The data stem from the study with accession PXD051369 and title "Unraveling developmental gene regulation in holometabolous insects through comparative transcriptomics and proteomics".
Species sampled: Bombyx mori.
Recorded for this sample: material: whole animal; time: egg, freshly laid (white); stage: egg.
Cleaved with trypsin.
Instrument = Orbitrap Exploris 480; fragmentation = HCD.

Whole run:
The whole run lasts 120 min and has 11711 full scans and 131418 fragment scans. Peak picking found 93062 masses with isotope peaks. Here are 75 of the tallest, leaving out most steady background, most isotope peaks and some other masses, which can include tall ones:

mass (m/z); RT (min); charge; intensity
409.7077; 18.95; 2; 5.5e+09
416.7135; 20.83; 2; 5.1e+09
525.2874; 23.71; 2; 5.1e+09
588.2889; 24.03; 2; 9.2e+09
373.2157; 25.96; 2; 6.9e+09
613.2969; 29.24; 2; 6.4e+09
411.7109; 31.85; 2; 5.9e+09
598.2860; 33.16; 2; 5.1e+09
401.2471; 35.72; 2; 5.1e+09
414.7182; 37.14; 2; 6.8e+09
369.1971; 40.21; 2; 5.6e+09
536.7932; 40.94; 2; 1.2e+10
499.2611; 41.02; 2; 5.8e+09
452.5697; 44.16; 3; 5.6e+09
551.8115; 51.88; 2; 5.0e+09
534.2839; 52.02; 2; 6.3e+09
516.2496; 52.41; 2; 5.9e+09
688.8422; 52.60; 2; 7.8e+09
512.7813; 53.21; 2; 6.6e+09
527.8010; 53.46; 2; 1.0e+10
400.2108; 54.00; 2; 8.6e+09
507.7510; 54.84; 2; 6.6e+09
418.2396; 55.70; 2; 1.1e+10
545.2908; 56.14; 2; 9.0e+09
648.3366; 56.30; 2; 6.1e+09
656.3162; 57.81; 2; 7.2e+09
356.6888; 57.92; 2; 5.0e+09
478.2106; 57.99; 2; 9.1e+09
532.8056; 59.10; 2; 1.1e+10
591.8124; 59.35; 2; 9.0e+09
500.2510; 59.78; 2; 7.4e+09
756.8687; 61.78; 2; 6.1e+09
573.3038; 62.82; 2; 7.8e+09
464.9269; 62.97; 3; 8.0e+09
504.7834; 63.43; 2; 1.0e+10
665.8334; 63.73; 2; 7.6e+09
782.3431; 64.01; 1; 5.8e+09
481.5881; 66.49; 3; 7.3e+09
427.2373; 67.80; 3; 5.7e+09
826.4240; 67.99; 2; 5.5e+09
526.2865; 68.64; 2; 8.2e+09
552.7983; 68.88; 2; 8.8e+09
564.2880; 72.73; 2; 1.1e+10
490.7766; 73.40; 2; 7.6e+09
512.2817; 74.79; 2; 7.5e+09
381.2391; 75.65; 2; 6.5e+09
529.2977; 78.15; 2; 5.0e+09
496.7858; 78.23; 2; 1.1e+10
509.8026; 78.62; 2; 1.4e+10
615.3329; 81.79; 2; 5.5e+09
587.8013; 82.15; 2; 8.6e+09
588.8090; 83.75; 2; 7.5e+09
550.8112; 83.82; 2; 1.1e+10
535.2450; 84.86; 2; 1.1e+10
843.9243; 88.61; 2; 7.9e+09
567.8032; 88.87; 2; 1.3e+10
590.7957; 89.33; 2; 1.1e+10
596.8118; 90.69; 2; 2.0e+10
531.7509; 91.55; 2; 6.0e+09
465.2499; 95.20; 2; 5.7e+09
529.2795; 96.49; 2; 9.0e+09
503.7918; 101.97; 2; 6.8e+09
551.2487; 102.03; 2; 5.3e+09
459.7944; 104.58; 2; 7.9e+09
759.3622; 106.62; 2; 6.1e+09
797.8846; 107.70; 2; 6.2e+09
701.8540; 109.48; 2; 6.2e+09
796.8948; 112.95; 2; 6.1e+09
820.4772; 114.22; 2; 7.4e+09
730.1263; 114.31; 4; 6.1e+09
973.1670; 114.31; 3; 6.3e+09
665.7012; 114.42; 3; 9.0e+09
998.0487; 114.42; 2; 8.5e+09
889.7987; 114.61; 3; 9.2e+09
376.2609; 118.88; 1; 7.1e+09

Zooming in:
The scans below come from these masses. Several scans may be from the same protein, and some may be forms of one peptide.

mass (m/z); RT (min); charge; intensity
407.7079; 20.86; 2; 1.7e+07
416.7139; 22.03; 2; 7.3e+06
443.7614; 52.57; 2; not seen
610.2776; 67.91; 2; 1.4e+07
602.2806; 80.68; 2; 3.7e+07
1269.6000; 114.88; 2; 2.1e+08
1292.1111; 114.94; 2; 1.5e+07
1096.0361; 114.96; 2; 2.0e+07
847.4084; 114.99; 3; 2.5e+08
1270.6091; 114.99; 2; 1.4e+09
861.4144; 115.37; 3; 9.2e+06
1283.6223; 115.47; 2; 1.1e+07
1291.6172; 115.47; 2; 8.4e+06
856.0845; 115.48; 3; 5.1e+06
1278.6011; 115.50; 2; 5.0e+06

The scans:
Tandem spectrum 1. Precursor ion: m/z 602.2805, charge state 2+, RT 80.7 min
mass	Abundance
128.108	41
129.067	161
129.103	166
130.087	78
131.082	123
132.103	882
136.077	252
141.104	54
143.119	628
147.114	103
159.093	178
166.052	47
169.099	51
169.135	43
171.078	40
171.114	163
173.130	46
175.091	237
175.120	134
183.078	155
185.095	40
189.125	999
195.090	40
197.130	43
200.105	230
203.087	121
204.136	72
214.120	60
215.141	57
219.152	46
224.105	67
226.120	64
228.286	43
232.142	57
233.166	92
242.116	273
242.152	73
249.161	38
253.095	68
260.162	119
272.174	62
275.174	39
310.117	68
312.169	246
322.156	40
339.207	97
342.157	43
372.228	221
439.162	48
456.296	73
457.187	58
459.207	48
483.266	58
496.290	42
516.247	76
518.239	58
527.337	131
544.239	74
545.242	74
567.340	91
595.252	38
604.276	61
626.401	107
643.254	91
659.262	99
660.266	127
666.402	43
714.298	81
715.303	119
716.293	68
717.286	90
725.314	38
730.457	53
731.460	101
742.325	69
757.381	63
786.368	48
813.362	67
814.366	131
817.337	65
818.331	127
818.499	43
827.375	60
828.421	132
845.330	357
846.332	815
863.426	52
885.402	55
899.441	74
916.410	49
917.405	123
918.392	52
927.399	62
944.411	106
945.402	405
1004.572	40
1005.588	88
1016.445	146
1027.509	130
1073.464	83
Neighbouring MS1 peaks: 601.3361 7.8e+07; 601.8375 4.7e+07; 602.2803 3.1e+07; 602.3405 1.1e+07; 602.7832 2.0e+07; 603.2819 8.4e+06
Ranking:
1) MAFGHDGEVAGL: firm
Protein: Low molecular mass lipoprotein 4 (LP4, Q00801)
Interpreted peaks: y1 = 132.103, y2-18 = 171.114, a2 = 175.091, y2 = 189.125, b2 = 203.087, y3-18 = 242.152, y3 = 260.162, internal GHD = 310.117, a3 = 322.156, internal FGH = 342.157, internal HDGE = 439.162, internal FGHD = 457.187, a5 = 516.247, b5 = 544.239, b6 = 659.262, b7 = 716.293, a8 = 817.337, b8 = 845.330, a9 = 916.410, b9 = 944.411

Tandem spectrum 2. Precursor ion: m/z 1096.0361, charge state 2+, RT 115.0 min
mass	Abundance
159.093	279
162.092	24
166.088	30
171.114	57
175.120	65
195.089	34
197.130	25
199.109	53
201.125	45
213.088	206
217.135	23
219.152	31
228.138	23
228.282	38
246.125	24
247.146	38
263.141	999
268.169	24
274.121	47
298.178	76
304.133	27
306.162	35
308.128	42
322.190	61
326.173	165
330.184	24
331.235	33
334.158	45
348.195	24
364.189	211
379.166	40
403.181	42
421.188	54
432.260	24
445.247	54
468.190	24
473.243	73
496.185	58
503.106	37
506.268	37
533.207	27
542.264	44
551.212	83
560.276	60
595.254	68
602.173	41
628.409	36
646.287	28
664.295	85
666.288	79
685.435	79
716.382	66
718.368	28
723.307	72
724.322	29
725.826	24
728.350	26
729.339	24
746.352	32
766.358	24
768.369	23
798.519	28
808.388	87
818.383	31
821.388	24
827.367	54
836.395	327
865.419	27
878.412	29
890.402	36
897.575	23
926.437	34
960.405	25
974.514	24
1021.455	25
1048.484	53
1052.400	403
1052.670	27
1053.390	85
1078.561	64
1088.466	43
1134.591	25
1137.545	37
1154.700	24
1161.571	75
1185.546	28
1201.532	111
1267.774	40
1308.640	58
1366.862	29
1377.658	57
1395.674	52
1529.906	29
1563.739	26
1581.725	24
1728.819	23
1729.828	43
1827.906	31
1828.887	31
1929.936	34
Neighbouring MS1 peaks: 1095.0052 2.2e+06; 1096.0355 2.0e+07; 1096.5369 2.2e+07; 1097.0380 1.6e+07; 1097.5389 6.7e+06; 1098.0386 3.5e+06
Ranking:
1) GHDGEVAGLPDIFSWFVTPF: firm
Protein: Low molecular mass lipoprotein 4 (LP4, Q00801)
Interpreted peaks: Imm-W = 159.093, y1 = 166.088, internal VA = 171.114, b2 = 195.089, internal TP = 199.109, internal VT = 201.125, internal PD = 213.088, internal FV-28 = 219.152, internal VAG = 228.138, internal SW-28 = 246.125, internal FV = 247.146, y2 = 263.141, internal GLP = 268.169, internal SW = 274.121, internal VTP = 298.178, internal WF-28 = 306.162, internal LPD = 326.173, internal IFS-18 = 330.184, internal WF = 334.158, internal IFS = 348.195, y3 = 364.189, internal FSW-18 = 403.181, internal FSW = 421.188, y4-18 = 445.247, a5 = 468.190, internal PDIF = 473.243, b5 = 496.185, internal PDIFS = 560.276, b6 = 595.254, b7 = 666.288, b8 = 723.307, internal PDIFSW = 746.352, b9-18 = 818.383, b9 = 836.395, y7-18 = 865.419, b11 = 1048.484, b12 = 1161.571, b13 = 1308.640, b14-18 = 1377.658, b14 = 1395.674, b15-18 = 1563.739, b15 = 1581.725, b16 = 1728.819, b16 iso1 = 1729.828, b17 = 1827.906

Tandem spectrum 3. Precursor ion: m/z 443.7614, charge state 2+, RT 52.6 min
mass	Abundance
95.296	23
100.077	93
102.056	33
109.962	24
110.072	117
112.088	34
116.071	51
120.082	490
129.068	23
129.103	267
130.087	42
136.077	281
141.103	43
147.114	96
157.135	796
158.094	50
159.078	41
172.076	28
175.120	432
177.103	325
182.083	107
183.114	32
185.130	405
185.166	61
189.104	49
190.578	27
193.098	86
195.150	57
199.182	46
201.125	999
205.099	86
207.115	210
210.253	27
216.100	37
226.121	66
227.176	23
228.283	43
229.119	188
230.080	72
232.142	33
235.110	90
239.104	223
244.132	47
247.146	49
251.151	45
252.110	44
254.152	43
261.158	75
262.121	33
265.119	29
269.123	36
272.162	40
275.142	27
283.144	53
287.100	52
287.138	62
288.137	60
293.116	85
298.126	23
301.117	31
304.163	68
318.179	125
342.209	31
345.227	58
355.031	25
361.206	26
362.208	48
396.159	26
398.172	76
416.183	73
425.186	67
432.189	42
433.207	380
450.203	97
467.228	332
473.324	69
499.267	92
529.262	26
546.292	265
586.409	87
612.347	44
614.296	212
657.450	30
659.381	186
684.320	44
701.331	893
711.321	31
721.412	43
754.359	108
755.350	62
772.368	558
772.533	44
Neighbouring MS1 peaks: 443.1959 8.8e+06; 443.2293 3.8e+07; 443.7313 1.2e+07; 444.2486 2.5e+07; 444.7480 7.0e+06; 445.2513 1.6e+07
Ranking:
1) NDALKLGR: fair
Protein: Low molecular mass lipoprotein 4 (LP4, Q00801), if the peptide is right
Interpreted peaks: Imm-R-17 = 112.088, y1-17 = 158.094, y1 = 175.120, b2 = 230.080, y2 = 232.142, b3 = 301.117, y3 = 345.227, y4 = 473.324, y5 = 586.409, y6 = 657.450

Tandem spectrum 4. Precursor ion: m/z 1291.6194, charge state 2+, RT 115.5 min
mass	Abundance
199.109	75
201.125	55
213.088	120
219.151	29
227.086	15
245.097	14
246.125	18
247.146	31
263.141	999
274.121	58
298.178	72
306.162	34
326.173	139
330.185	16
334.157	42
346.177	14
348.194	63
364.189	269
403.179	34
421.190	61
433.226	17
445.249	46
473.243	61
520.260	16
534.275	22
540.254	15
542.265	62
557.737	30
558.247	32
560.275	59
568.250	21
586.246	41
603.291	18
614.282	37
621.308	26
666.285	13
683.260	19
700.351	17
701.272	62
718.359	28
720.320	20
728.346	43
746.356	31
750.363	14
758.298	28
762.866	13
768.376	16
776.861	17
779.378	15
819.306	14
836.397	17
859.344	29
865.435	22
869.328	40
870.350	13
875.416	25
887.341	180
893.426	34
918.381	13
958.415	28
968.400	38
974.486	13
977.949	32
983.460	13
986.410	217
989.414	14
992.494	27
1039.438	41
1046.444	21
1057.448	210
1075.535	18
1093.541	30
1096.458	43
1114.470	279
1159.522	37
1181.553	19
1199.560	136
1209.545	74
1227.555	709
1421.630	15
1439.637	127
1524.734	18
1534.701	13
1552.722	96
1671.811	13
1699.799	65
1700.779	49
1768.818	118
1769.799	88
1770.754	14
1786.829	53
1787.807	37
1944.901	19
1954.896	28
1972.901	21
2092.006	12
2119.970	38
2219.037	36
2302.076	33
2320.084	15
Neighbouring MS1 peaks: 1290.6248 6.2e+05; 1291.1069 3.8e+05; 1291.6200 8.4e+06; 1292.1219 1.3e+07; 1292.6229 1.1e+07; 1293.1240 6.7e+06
Ranking: unidentified

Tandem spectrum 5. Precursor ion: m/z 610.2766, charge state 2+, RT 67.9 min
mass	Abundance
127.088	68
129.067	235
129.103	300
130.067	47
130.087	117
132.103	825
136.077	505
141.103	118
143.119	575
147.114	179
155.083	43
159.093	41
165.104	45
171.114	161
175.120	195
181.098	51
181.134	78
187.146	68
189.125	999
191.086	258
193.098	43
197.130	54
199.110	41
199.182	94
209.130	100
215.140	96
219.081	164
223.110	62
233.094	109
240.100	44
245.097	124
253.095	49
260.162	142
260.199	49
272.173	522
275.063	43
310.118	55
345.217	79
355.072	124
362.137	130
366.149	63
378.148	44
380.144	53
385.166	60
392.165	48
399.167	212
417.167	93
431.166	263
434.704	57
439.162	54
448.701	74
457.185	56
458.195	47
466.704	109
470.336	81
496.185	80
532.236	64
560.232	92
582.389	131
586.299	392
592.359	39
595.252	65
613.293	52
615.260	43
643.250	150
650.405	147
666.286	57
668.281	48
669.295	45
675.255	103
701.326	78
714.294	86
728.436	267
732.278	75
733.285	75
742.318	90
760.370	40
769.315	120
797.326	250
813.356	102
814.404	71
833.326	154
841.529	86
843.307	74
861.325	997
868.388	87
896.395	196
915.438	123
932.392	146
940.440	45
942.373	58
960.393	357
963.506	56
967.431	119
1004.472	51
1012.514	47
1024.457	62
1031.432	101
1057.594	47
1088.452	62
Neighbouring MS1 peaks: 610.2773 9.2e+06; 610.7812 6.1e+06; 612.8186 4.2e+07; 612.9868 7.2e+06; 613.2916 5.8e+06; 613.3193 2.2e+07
Relative to scan 1, the neutral mass is about 15.99 Da heavier. Shared peaks include that scan's y1, y2 and y3. Moved by the same mass: scan 1's b2 to 219.081, b5 to 560.232, b6 to 675.255, b7 to 732.278, b8 to 861.325.
Ranking:
1) M[Oxidation]AFGHDGEVAGL: firm
Protein: Low molecular mass lipoprotein 4 (LP4, Q00801)
Interpreted peaks: y1 = 132.103, b2-64 = 155.083, y2-18 = 171.114, y2 = 189.125, a2 = 191.086, b2 = 219.081, y3 = 260.162, internal GHD = 310.118, b3 = 366.149, b8(2+) = 431.166, internal HDGE = 439.162, internal FGHD = 457.185, a5 = 532.236, b5 = 560.232, b7-64 = 668.281, b6 = 675.255, b7 = 732.278, b8-64 = 797.326, a8 = 833.326, b8-18 = 843.307, b8 = 861.325, b9-64 = 896.395, a9 = 932.392, b9-18 = 942.373, b9 = 960.393, b10-64 = 967.431, b11-64 = 1024.457, b10 = 1031.432, b11 = 1088.452

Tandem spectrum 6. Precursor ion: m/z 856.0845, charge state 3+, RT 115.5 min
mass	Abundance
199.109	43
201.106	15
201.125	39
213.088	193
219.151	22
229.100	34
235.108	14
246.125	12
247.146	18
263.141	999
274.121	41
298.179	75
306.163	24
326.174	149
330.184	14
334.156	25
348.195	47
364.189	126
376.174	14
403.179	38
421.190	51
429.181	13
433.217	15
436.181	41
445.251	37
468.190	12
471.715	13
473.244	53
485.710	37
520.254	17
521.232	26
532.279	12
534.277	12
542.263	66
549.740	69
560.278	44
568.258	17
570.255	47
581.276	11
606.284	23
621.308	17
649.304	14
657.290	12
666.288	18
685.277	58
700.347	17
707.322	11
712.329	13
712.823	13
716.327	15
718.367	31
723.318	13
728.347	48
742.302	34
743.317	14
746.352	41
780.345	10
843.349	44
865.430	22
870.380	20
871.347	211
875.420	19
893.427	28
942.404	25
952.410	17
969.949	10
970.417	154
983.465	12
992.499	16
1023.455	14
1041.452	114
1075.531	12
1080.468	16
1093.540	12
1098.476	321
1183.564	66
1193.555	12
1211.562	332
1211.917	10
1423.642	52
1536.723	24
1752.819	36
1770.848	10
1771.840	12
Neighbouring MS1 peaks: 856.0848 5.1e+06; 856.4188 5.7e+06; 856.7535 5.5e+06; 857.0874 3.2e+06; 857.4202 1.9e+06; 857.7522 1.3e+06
Relative to scan 2, this peptide measures about 375.17 Da heavier. Recurring here: scan 2's y2 and y3. Moved by the same mass: that scan's b2 to 570.255 (b5 here), b5 to 871.347 (b8 here), b6 to 970.417 (b9 here), b7 to 1041.452 (b10 here), b8 to 1098.476 (b11 here).
Ranking:
1) [Delta:H(2)C(2)]-MAFGHDGEVAGLPDIFSWFVTPF: fair
Protein: Low molecular mass lipoprotein 4 (LP4, Q00801), if the peptide is right
Interpreted peaks: internal TP = 199.109, a2 = 201.106, internal VT = 201.125, internal PD = 213.088, internal FV-28 = 219.151, b2 = 229.100, internal FS = 235.108, internal SW-28 = 246.125, internal FV = 247.146, y2 = 263.141, internal SW = 274.121, internal VTP = 298.179, internal WF-28 = 306.163, internal LPD = 326.174, internal IFS-18 = 330.184, internal WF = 334.156, internal IFS = 348.195, y3 = 364.189, b3 = 376.174, internal FSW-18 = 403.179, internal FSW = 421.190, b8(2+) = 436.181, y4-18 = 445.251, internal PDIF = 473.244, b9(2+) = 485.710, b10(2+) = 521.232, internal IFSW = 534.277, b11(2+) = 549.740, internal PDIFS = 560.278, internal FSWF = 568.258, b5 = 570.255, b12(2+) = 606.284, a6 = 657.290, b6 = 685.277, b14(2+) = 712.329, b7 = 742.302, internal PDIFSW = 746.352, a8 = 843.349, y7-18 = 865.430, b8 = 871.347, b9-18 = 952.410, b18-18(2+) = 969.949, b9 = 970.417, b10-18 = 1023.455, b10 = 1041.452, b11-18 = 1080.468, b11 = 1098.476, a12 = 1183.564, b12-18 = 1193.555, b12 = 1211.562, b14 = 1423.642, b15 = 1536.723, b17-18 = 1752.819, b17 = 1770.848, b17 iso1 = 1771.840

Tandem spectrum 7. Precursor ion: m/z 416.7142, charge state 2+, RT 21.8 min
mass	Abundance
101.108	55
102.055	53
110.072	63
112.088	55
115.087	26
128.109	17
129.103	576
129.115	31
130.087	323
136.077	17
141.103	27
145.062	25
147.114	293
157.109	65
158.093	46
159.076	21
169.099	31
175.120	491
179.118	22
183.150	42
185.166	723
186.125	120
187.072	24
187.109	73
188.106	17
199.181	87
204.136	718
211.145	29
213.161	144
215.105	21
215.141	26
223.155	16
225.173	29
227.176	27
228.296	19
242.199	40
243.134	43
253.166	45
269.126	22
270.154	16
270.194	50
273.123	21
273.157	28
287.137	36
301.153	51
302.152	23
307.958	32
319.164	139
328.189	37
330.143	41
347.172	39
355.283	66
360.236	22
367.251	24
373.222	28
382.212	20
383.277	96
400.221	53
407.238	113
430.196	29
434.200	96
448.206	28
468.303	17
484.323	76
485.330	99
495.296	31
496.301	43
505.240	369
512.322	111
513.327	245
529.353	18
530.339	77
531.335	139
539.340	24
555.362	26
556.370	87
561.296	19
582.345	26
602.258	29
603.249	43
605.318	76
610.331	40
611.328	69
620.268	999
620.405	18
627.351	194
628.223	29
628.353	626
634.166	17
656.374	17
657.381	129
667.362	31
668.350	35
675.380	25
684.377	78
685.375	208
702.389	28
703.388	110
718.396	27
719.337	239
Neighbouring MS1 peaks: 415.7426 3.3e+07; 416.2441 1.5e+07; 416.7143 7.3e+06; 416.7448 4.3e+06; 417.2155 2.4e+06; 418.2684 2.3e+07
Ranking:
1) IVDASGDR: firm
Protein: Low molecular mass lipoprotein 4 (LP4, Q00801) (or a close relative)
Interpreted peaks: Imm-R-17 = 112.088, Imm-R = 129.115, y1-18 = 157.109, y1-17 = 158.093, y1 = 175.120, a2 = 185.166, b2 = 213.161, y2-17 = 273.123, b3 = 328.189, y3-17 = 330.143, y3 = 347.172, y4 = 434.200, y5 = 505.240, y6-18 = 602.258, y6 = 620.268, y7 = 719.337

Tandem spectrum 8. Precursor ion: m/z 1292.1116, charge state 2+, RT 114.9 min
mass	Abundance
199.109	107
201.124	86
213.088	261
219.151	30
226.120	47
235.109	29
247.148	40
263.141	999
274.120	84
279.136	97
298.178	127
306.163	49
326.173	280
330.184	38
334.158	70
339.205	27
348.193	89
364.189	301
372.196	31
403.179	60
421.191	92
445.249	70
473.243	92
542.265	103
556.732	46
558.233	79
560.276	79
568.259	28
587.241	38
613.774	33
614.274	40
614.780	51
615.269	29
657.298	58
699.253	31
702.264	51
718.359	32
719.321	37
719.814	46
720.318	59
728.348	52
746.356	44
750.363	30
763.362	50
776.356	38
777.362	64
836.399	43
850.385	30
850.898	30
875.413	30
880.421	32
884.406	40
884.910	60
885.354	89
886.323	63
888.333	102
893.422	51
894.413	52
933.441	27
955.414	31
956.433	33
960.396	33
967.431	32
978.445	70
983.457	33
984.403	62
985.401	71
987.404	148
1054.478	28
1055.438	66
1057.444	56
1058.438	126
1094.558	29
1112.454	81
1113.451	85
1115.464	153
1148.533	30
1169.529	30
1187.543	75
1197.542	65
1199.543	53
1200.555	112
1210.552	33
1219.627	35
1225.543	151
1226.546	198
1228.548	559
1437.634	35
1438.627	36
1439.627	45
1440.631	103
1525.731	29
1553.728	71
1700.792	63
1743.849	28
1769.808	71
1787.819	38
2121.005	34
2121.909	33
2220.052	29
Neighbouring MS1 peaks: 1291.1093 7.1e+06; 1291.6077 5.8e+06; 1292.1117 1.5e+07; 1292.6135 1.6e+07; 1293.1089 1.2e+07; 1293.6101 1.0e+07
Ranking:
1) [Carbamyl]-MAFGHDGEVAGLPDIFSWFVTPF: speculative
Protein: Low molecular mass lipoprotein 4 (LP4, Q00801), if the peptide is right
Interpreted peaks: internal TP = 199.109, internal VT = 201.124, internal PD = 213.088, internal FV-28 = 219.151, internal FS = 235.109, internal FV = 247.148, y2 = 263.141, internal SW = 274.120, internal VTP = 298.178, internal WF-28 = 306.163, internal LPD = 326.173, internal IFS-18 = 330.184, internal WF = 334.158, internal AGLP = 339.205, internal IFS = 348.193, y3 = 364.189, internal FSW-18 = 403.179, internal FSW = 421.191, y4-18 = 445.249, internal PDIF = 473.243, b11(2+) = 558.233, internal PDIFS = 560.276, internal FSWF = 568.259, b5 = 587.241, b12(2+) = 614.780, b6 = 702.264, internal PDIFSW = 746.356, b15(2+) = 777.362, b16(2+) = 850.898, b8 = 888.333, b17(2+) = 894.413, b18-18(2+) = 978.445, b9 = 987.404, b10 = 1058.438, b11 = 1115.464, b22-18(2+) = 1200.555, b12-18 = 1210.552, b12 = 1228.548, b14 = 1440.631, b15 = 1553.728, b16 = 1700.792, b17-18 = 1769.808, b17 = 1787.819, b20 = 2220.052

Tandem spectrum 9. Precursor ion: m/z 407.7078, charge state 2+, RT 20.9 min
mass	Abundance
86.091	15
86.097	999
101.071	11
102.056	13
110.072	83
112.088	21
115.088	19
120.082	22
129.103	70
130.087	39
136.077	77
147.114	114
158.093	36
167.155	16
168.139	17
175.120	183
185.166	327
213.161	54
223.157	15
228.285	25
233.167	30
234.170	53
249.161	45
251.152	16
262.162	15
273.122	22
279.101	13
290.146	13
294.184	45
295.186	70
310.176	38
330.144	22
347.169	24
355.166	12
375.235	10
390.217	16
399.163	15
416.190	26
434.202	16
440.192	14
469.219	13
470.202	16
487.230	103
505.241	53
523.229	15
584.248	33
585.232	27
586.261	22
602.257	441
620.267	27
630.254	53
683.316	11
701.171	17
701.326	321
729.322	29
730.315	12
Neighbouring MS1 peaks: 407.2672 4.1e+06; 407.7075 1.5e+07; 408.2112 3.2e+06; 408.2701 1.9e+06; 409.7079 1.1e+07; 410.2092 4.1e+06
Against scan 7, the neutral mass is about 18.01 Da lighter. Recurring here: scan 7's b2, y1 and y3. Shifted by that mass: that scan's y4 to 416.190, y5 to 487.230, y6 to 602.257, y7 to 701.326.
Ranking:
1) IVDAS[Dehydrated]GDR: tentative
2) IVD[Dehydrated]ASGDR: speculative
Protein: Low molecular mass lipoprotein 4 (LP4, Q00801) (or a close relative)
Interpreted peaks (best match): Imm-L/I = 86.097, Imm-R-17 = 112.088, y1-17 = 158.093, y1 = 175.120, a2 = 185.166, b2 = 213.161, y2-17 = 273.122, y2 = 290.146, b3-18 = 310.176, y3-17 = 330.144, y3 = 347.169, internal VDAS[Dehydrated] = 355.166, y4-17 = 399.163, y4 = 416.190, y5-18 = 469.219, y5-17 = 470.202, y5 = 487.230, y6-18 = 584.248, y6-17 = 585.232, y6 = 602.257, y7-18 = 683.316, y7 = 701.326

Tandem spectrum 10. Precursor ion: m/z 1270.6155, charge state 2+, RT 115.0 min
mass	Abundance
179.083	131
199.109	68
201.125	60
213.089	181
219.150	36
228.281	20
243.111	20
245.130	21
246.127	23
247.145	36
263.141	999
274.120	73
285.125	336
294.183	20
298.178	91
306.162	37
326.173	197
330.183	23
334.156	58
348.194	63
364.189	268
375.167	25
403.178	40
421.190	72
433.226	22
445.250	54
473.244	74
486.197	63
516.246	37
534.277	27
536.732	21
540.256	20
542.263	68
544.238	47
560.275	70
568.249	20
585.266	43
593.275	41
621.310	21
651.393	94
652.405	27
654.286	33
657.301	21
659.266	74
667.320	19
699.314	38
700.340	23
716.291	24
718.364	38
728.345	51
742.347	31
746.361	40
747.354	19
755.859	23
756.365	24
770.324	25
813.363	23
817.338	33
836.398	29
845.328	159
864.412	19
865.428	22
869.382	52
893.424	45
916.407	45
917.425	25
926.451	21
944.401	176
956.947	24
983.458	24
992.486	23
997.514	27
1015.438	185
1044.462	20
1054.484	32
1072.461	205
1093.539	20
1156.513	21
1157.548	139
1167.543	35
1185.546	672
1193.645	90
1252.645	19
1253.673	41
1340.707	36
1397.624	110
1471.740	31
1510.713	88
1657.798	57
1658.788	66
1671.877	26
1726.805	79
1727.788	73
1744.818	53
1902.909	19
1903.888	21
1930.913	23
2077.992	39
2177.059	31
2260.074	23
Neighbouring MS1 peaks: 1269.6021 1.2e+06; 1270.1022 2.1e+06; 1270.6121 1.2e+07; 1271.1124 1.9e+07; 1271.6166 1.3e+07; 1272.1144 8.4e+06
Relative to scan 2, this peptide measures about 349.16 Da heavier. Shared peaks include scan 2's y2 and y3. Moved by the same mass: that scan's b2 to 544.238 (b5 here), b5 to 845.328 (b8 here), b6 to 944.401 (b9 here), b7 to 1015.438 (b10 here), b8 to 1072.461 (b11 here).
Ranking:
1) MAFGHDGEVAGLPDIFSWFVTPF: good
Protein: Low molecular mass lipoprotein 4 (LP4, Q00801)
Interpreted peaks: internal TP = 199.109, internal VT = 201.125, internal PD = 213.089, internal FV-28 = 219.150, y2-18 = 245.130, internal SW-28 = 246.127, internal FV = 247.145, y2 = 263.141, internal SW = 274.120, internal VTP = 298.178, internal WF-28 = 306.162, internal LPD = 326.173, internal IFS-18 = 330.183, internal WF = 334.156, internal IFS = 348.194, y3 = 364.189, internal FSW-18 = 403.178, internal FSW = 421.190, internal WFV = 433.226, y4-18 = 445.250, internal PDIF = 473.244, a5 = 516.246, internal IFSW = 534.277, b11(2+) = 536.732, b5 = 544.238, internal PDIFS = 560.275, b12(2+) = 593.275, b6 = 659.266, b14(2+) = 699.314, b7 = 716.291, internal PDIFSW = 746.361, b15(2+) = 755.859, b15(2+) iso1 = 756.365, a8 = 817.338, b8 = 845.328, y7-18 = 865.428, a9 = 916.407, b9 = 944.401, b18-18(2+) = 956.947, b10 = 1015.438, a11 = 1044.462, b11 = 1072.461, a12 = 1157.548, b12-18 = 1167.543, b12 = 1185.546, b14 = 1397.624, b15 = 1510.713, b17-18 = 1726.805, b17 = 1744.818, a18 = 1902.909, b18 = 1930.913, b21-18 = 2260.074

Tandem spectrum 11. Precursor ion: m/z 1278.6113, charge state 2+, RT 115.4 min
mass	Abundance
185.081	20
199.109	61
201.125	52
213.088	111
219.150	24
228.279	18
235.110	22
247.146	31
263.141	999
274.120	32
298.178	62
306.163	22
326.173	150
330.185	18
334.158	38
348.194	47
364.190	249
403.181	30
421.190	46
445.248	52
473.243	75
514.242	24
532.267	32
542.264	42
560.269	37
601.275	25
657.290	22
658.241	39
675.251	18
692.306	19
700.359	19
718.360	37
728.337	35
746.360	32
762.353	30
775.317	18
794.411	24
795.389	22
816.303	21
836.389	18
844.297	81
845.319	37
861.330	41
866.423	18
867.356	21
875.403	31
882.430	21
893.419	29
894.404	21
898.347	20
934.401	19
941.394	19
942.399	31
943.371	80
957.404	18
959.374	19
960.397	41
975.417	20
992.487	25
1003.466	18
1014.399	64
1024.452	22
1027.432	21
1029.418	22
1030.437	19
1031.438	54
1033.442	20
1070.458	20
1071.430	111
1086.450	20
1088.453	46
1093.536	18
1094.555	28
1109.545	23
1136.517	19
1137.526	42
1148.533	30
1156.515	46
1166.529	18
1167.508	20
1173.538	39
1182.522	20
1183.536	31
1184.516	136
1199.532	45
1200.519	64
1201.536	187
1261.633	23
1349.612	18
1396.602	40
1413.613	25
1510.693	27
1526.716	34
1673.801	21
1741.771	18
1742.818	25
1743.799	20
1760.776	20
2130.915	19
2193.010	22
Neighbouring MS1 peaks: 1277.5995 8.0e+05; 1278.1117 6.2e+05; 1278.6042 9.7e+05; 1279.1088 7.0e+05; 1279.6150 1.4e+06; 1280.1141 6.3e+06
Against scan 10, this peptide measures about 15.99 Da heavier. The peaks in common include scan 10's y2 and y3. Shifted by that mass: that scan's b6 to 675.251, b8 to 861.330, b9 to 960.397, b10 to 1031.438, b11 to 1088.453.
Ranking:
1) M[Oxidation]AFGHDGEVAGLPDIFSWFVTPF: firm
Protein: Low molecular mass lipoprotein 4 (LP4, Q00801)
Interpreted peaks: y2 = 263.141, internal VTP = 298.178, internal LPD = 326.173, internal IFS-18 = 330.185, internal IFS = 348.194, y3 = 364.190, internal FSW-18 = 403.181, internal FSW = 421.190, y4-18 = 445.248, internal PDIF = 473.243, b12(2+) = 601.275, b6 = 675.251, internal PDIFSW = 746.360, b8 = 861.330, b9-18 = 942.399, b9 = 960.397, b11-64 = 1024.452, b10 = 1031.438, b11-18 = 1070.458, b11 = 1088.453, a12 = 1173.538, b12-18 = 1183.536, b12 = 1201.536, b14-64 = 1349.612, b14 = 1413.613, b15 = 1526.716, b16 = 1673.801, b17-18 = 1742.818, b17 = 1760.776, b20 = 2193.010

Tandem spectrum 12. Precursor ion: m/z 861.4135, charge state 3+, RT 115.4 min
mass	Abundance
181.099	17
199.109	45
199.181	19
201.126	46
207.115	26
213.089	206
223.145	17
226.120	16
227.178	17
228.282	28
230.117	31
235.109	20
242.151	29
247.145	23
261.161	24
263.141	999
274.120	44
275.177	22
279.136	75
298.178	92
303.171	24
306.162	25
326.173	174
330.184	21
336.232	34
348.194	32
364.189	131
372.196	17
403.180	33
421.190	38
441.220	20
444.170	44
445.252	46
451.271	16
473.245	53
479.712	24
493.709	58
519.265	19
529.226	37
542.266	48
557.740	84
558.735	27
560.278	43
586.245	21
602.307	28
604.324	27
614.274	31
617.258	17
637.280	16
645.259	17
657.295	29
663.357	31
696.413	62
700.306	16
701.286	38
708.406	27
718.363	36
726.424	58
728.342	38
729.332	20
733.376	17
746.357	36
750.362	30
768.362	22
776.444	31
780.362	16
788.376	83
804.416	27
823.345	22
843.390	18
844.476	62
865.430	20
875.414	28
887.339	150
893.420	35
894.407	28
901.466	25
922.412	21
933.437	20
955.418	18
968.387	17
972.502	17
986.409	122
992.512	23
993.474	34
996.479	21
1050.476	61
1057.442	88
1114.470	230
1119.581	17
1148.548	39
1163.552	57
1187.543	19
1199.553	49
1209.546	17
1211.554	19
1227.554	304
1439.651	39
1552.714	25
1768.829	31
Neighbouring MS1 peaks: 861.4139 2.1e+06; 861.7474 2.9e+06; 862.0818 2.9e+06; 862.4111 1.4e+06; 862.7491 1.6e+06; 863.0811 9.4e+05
Ranking:
1) [Delta:H(2)C(2)]-M[Oxidation]AFGHDGEVAGLPDIFSWFVTPF: speculative
2) [Delta:H(2)C(2)]-MAFGH[Oxidation]DGEVAGLPDIFSWFVTPF: speculative
Protein: Low molecular mass lipoprotein 4 (LP4, Q00801), if the peptide is right
Interpreted peaks (best match): b2-64 = 181.099, internal TP = 199.109, internal VT = 201.126, internal FS-28 = 207.115, internal PD = 213.089, internal FS = 235.109, internal AGL = 242.151, internal FV = 247.145, internal IF = 261.161, y2 = 263.141, internal SW = 274.120, internal VTP = 298.178, internal LPD = 326.173, internal IFS-18 = 330.184, internal IFS = 348.194, y3 = 364.189, internal FSW-18 = 403.180, internal FSW = 421.190, b8(2+) = 444.170, y4-18 = 445.252, internal PDIF = 473.245, b9(2+) = 493.709, b10(2+) = 529.226, b11(2+) = 557.740, internal PDIFS = 560.278, b5 = 586.245, b12(2+) = 614.274, b6-64 = 637.280, b6 = 701.286, internal PDIFSW = 746.357, b8-64 = 823.345, y7-18 = 865.430, b8 = 887.339, b9-64 = 922.412, b9-18 = 968.387, b9 = 986.409, b11-64 = 1050.476, b10 = 1057.442, b11 = 1114.470, b12-64 = 1163.552, a12 = 1199.553, b12-18 = 1209.546, b12 = 1227.554, b14 = 1439.651, b15 = 1552.714, b17-18 = 1768.829

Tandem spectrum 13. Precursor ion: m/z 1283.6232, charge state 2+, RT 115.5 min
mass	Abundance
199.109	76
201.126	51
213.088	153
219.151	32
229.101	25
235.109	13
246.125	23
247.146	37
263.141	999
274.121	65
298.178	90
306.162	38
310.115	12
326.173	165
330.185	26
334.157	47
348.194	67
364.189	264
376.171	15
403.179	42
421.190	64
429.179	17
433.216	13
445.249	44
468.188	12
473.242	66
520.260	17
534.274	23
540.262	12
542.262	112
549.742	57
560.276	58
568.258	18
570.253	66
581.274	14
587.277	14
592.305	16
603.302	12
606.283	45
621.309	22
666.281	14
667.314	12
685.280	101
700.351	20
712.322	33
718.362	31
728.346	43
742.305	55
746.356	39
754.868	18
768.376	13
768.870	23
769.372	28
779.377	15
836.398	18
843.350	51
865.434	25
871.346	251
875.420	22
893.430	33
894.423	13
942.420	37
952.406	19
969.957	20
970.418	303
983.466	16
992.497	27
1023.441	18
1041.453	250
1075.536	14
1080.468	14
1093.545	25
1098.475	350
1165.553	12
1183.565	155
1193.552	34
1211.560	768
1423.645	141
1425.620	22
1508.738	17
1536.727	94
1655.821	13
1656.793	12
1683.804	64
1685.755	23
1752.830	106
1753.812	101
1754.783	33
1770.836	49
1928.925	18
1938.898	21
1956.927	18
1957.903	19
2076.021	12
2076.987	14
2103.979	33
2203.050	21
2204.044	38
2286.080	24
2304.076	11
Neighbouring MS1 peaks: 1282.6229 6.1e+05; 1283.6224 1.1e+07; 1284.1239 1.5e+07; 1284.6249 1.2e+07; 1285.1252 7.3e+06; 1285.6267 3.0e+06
Relative to scan 10, the neutral mass is about 26.02 Da heavier. Recurring here: that scan's y2 and y3. Shifted by that mass: that scan's b5 to 570.253, b6 to 685.280, b7 to 742.305, b8 to 871.346, b9 to 970.418.
Ranking:
1) [Delta:H(2)C(2)]-MAFGHDGEVAGLPDIFSWFVTPF: tentative
Protein: Low molecular mass lipoprotein 4 (LP4, Q00801), if the peptide is right
Interpreted peaks: internal TP = 199.109, internal VT = 201.126, internal PD = 213.088, internal FV-28 = 219.151, b2 = 229.101, internal FS = 235.109, internal SW-28 = 246.125, internal FV = 247.146, y2 = 263.141, internal SW = 274.121, internal VTP = 298.178, internal WF-28 = 306.162, internal GHD = 310.115, internal LPD = 326.173, internal IFS-18 = 330.185, internal WF = 334.157, internal IFS = 348.194, y3 = 364.189, b3 = 376.171, internal FSW-18 = 403.179, internal FSW = 421.190, y4-18 = 445.249, internal PDIF = 473.242, internal SWFV = 520.260, internal IFSW = 534.274, a5 = 542.262, b11(2+) = 549.742, internal PDIFS = 560.276, internal FSWF = 568.258, b5 = 570.253, b12(2+) = 606.283, b6 = 685.280, b14(2+) = 712.322, b7 = 742.305, internal PDIFSW = 746.356, b15(2+) = 768.870, b15(2+) iso1 = 769.372, a8 = 843.350, y7-18 = 865.434, b8 = 871.346, a9 = 942.420, b9-18 = 952.406, b18-18(2+) = 969.957, b9 = 970.418, b10-18 = 1023.441, b10 = 1041.453, b11-18 = 1080.468, b11 = 1098.475, a12 = 1183.565, b12-18 = 1193.552, b12 = 1211.560, b14 = 1423.645, a15 = 1508.738, b15 = 1536.727, b16 = 1683.804, b17-18 = 1752.830, b17 = 1770.836, b18-18 = 1938.898, b19 = 2103.979, b20 = 2203.050, b20 iso1 = 2204.044, b21-18 = 2286.080, b21 = 2304.076

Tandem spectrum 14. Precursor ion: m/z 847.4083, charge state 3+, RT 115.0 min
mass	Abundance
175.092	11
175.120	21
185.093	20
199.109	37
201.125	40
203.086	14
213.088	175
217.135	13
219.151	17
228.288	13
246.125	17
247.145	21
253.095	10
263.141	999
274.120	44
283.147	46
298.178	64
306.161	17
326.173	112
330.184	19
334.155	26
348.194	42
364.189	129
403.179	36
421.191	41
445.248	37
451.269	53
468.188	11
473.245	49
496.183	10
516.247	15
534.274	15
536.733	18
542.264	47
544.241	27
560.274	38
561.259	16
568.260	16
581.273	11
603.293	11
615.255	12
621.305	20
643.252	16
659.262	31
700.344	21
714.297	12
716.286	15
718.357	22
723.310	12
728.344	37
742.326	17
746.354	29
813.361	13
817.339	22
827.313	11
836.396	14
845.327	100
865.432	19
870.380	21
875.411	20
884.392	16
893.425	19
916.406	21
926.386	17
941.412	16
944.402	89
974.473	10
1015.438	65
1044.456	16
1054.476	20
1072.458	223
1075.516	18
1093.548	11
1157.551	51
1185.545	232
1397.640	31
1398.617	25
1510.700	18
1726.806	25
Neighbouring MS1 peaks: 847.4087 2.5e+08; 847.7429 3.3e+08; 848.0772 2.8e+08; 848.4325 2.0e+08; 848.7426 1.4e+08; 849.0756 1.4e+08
The same neutral mass as scan 10, in a different charge state and at about the same time. Recurring here: that scan's b9, b10, b11, b11(2+), b12, b15, y2 and y3.
Ranking:
1) MAFGHDGEVAGLPDIFSWFVTPF: firm
Protein: Low molecular mass lipoprotein 4 (LP4, Q00801)
Interpreted peaks: a2 = 175.092, internal PD-28 = 185.093, internal TP = 199.109, internal VT = 201.125, b2 = 203.086, internal PD = 213.088, internal FV-28 = 219.151, internal SW-28 = 246.125, internal FV = 247.145, internal HD = 253.095, y2 = 263.141, internal SW = 274.120, internal VTP = 298.178, internal WF-28 = 306.161, internal LPD = 326.173, internal IFS-18 = 330.184, internal WF = 334.155, internal IFS = 348.194, y3 = 364.189, internal FSW-18 = 403.179, internal FSW = 421.191, y4-18 = 445.248, internal PDIF = 473.245, internal IFSW = 534.274, b11(2+) = 536.733, b5 = 544.241, internal PDIFS = 560.274, internal FSWF = 568.260, b6 = 659.262, b7 = 716.286, internal PDIFSW = 746.354, a8 = 817.339, b8-18 = 827.313, b8 = 845.327, y7-18 = 865.432, a9 = 916.406, b9-18 = 926.386, b9 = 944.402, b10 = 1015.438, a11 = 1044.456, b11 = 1072.458, a12 = 1157.551, b12 = 1185.545, b15 = 1510.700, b17-18 = 1726.806

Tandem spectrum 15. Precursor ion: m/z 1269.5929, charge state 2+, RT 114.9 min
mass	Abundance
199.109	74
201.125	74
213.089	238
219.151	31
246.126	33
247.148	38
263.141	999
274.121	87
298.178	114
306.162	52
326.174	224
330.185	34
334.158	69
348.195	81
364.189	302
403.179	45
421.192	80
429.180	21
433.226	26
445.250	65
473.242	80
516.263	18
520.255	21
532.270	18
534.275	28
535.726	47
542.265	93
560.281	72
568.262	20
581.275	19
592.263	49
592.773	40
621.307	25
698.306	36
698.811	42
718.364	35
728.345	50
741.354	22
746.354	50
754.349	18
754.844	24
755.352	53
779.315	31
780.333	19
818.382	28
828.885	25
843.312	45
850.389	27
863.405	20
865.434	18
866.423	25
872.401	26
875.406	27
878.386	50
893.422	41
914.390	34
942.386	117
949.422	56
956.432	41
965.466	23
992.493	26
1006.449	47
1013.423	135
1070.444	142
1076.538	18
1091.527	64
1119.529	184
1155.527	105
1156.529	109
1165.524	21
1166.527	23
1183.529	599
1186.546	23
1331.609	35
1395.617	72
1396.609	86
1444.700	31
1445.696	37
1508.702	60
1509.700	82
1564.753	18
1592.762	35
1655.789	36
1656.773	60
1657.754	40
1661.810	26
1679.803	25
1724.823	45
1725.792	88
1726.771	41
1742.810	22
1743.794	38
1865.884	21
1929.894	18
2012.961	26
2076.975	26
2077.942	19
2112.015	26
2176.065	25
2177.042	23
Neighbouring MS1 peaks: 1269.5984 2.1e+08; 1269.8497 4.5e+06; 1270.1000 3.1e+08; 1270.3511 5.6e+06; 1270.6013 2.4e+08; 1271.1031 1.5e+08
Ranking:
1) M[Oxidation]AFGHD[Dehydrated]GEVAGLPDIFSWFVTPF: speculative
2) M[Oxidation]AFGHDGE[Dehydrated]VAGLPDIFSWFVTPF: speculative
Protein: Low molecular mass lipoprotein 4 (LP4, Q00801), if the peptide is right
Interpreted peaks (best match): internal TP = 199.109, internal VT = 201.125, internal PD = 213.089, internal FV-28 = 219.151, internal SW-28 = 246.126, internal FV = 247.148, y2 = 263.141, internal SW = 274.121, internal VTP = 298.178, internal WF-28 = 306.162, internal LPD = 326.174, internal IFS-18 = 330.185, internal WF = 334.158, internal IFS = 348.195, y3 = 364.189, internal FSW-18 = 403.179, internal FSW = 421.192, internal WFV = 433.226, y4-18 = 445.250, internal PDIF = 473.242, internal IFSW = 534.275, b11(2+) = 535.726, internal FSWF = 568.262, b12(2+) = 592.263, b14(2+) = 698.306, b14(2+) iso1 = 698.811, internal PDIFSW = 746.354, b15(2+) = 754.844, b8-64 = 779.315, b8 = 843.312, y7-18 = 865.434, b9-64 = 878.386, a9 = 914.390, b9 = 942.386, b10-64 = 949.422, b11-64 = 1006.449, b10 = 1013.423, b11 = 1070.444, b12-64 = 1119.529, a12 = 1155.527, a12 iso1 = 1156.529, b12-18 = 1165.524, b12-18 iso1 = 1166.527, b12 = 1183.529, b14-64 = 1331.609, b14 = 1395.617, b14 iso1 = 1396.609, b15-64 = 1444.700, b15-64 iso1 = 1445.696, b15 = 1508.702, b15 iso1 = 1509.700, b16 = 1655.789, b17 = 1742.810

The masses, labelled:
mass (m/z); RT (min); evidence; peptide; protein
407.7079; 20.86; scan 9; IVDAS[Dehydrated]GDR (site uncertain); LP4 (or a close relative)
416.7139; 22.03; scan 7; IVDASGDR; LP4 (or a close relative)
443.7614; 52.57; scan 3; NDALKLGR (uncertain); LP4, if the peptide is right
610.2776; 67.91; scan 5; M[Oxidation]AFGHDGEVAGL; LP4
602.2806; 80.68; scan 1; MAFGHDGEVAGL; LP4
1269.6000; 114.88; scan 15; M[Oxidation]AFGHD[Dehydrated]GEVAGLPDIFSWFVTPF (only a guess); LP4, if the peptide is right
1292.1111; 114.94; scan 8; [Carbamyl]-MAFGHDGEVAGLPDIFSWFVTPF (only a guess); LP4, if the peptide is right
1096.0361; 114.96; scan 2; GHDGEVAGLPDIFSWFVTPF; LP4
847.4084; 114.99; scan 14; MAFGHDGEVAGLPDIFSWFVTPF; LP4
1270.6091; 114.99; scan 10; MAFGHDGEVAGLPDIFSWFVTPF; LP4
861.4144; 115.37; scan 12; [Delta:H(2)C(2)]-M[Oxidation]AFGHDGEVAGLPDIFSWFVTPF (only a guess); LP4, if the peptide is right
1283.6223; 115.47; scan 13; [Delta:H(2)C(2)]-MAFGHDGEVAGLPDIFSWFVTPF (uncertain); LP4, if the peptide is right
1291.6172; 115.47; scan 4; unknown; -
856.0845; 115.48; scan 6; [Delta:H(2)C(2)]-MAFGHDGEVAGLPDIFSWFVTPF (uncertain); LP4, if the peptide is right
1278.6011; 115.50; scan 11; M[Oxidation]AFGHDGEVAGLPDIFSWFVTPF; LP4

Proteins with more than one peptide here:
- Scans 1, 2, 5, 7, 9, 10, 11 and 14: 4 peptides of Low molecular mass lipoprotein 4 (LP4, Q00801). These scans cover residues 233-263 of its 263 residues. 1 of the peptides could also come from a close relative. Scans 3, 6, 8, 12, 13 and 15 may belong here too.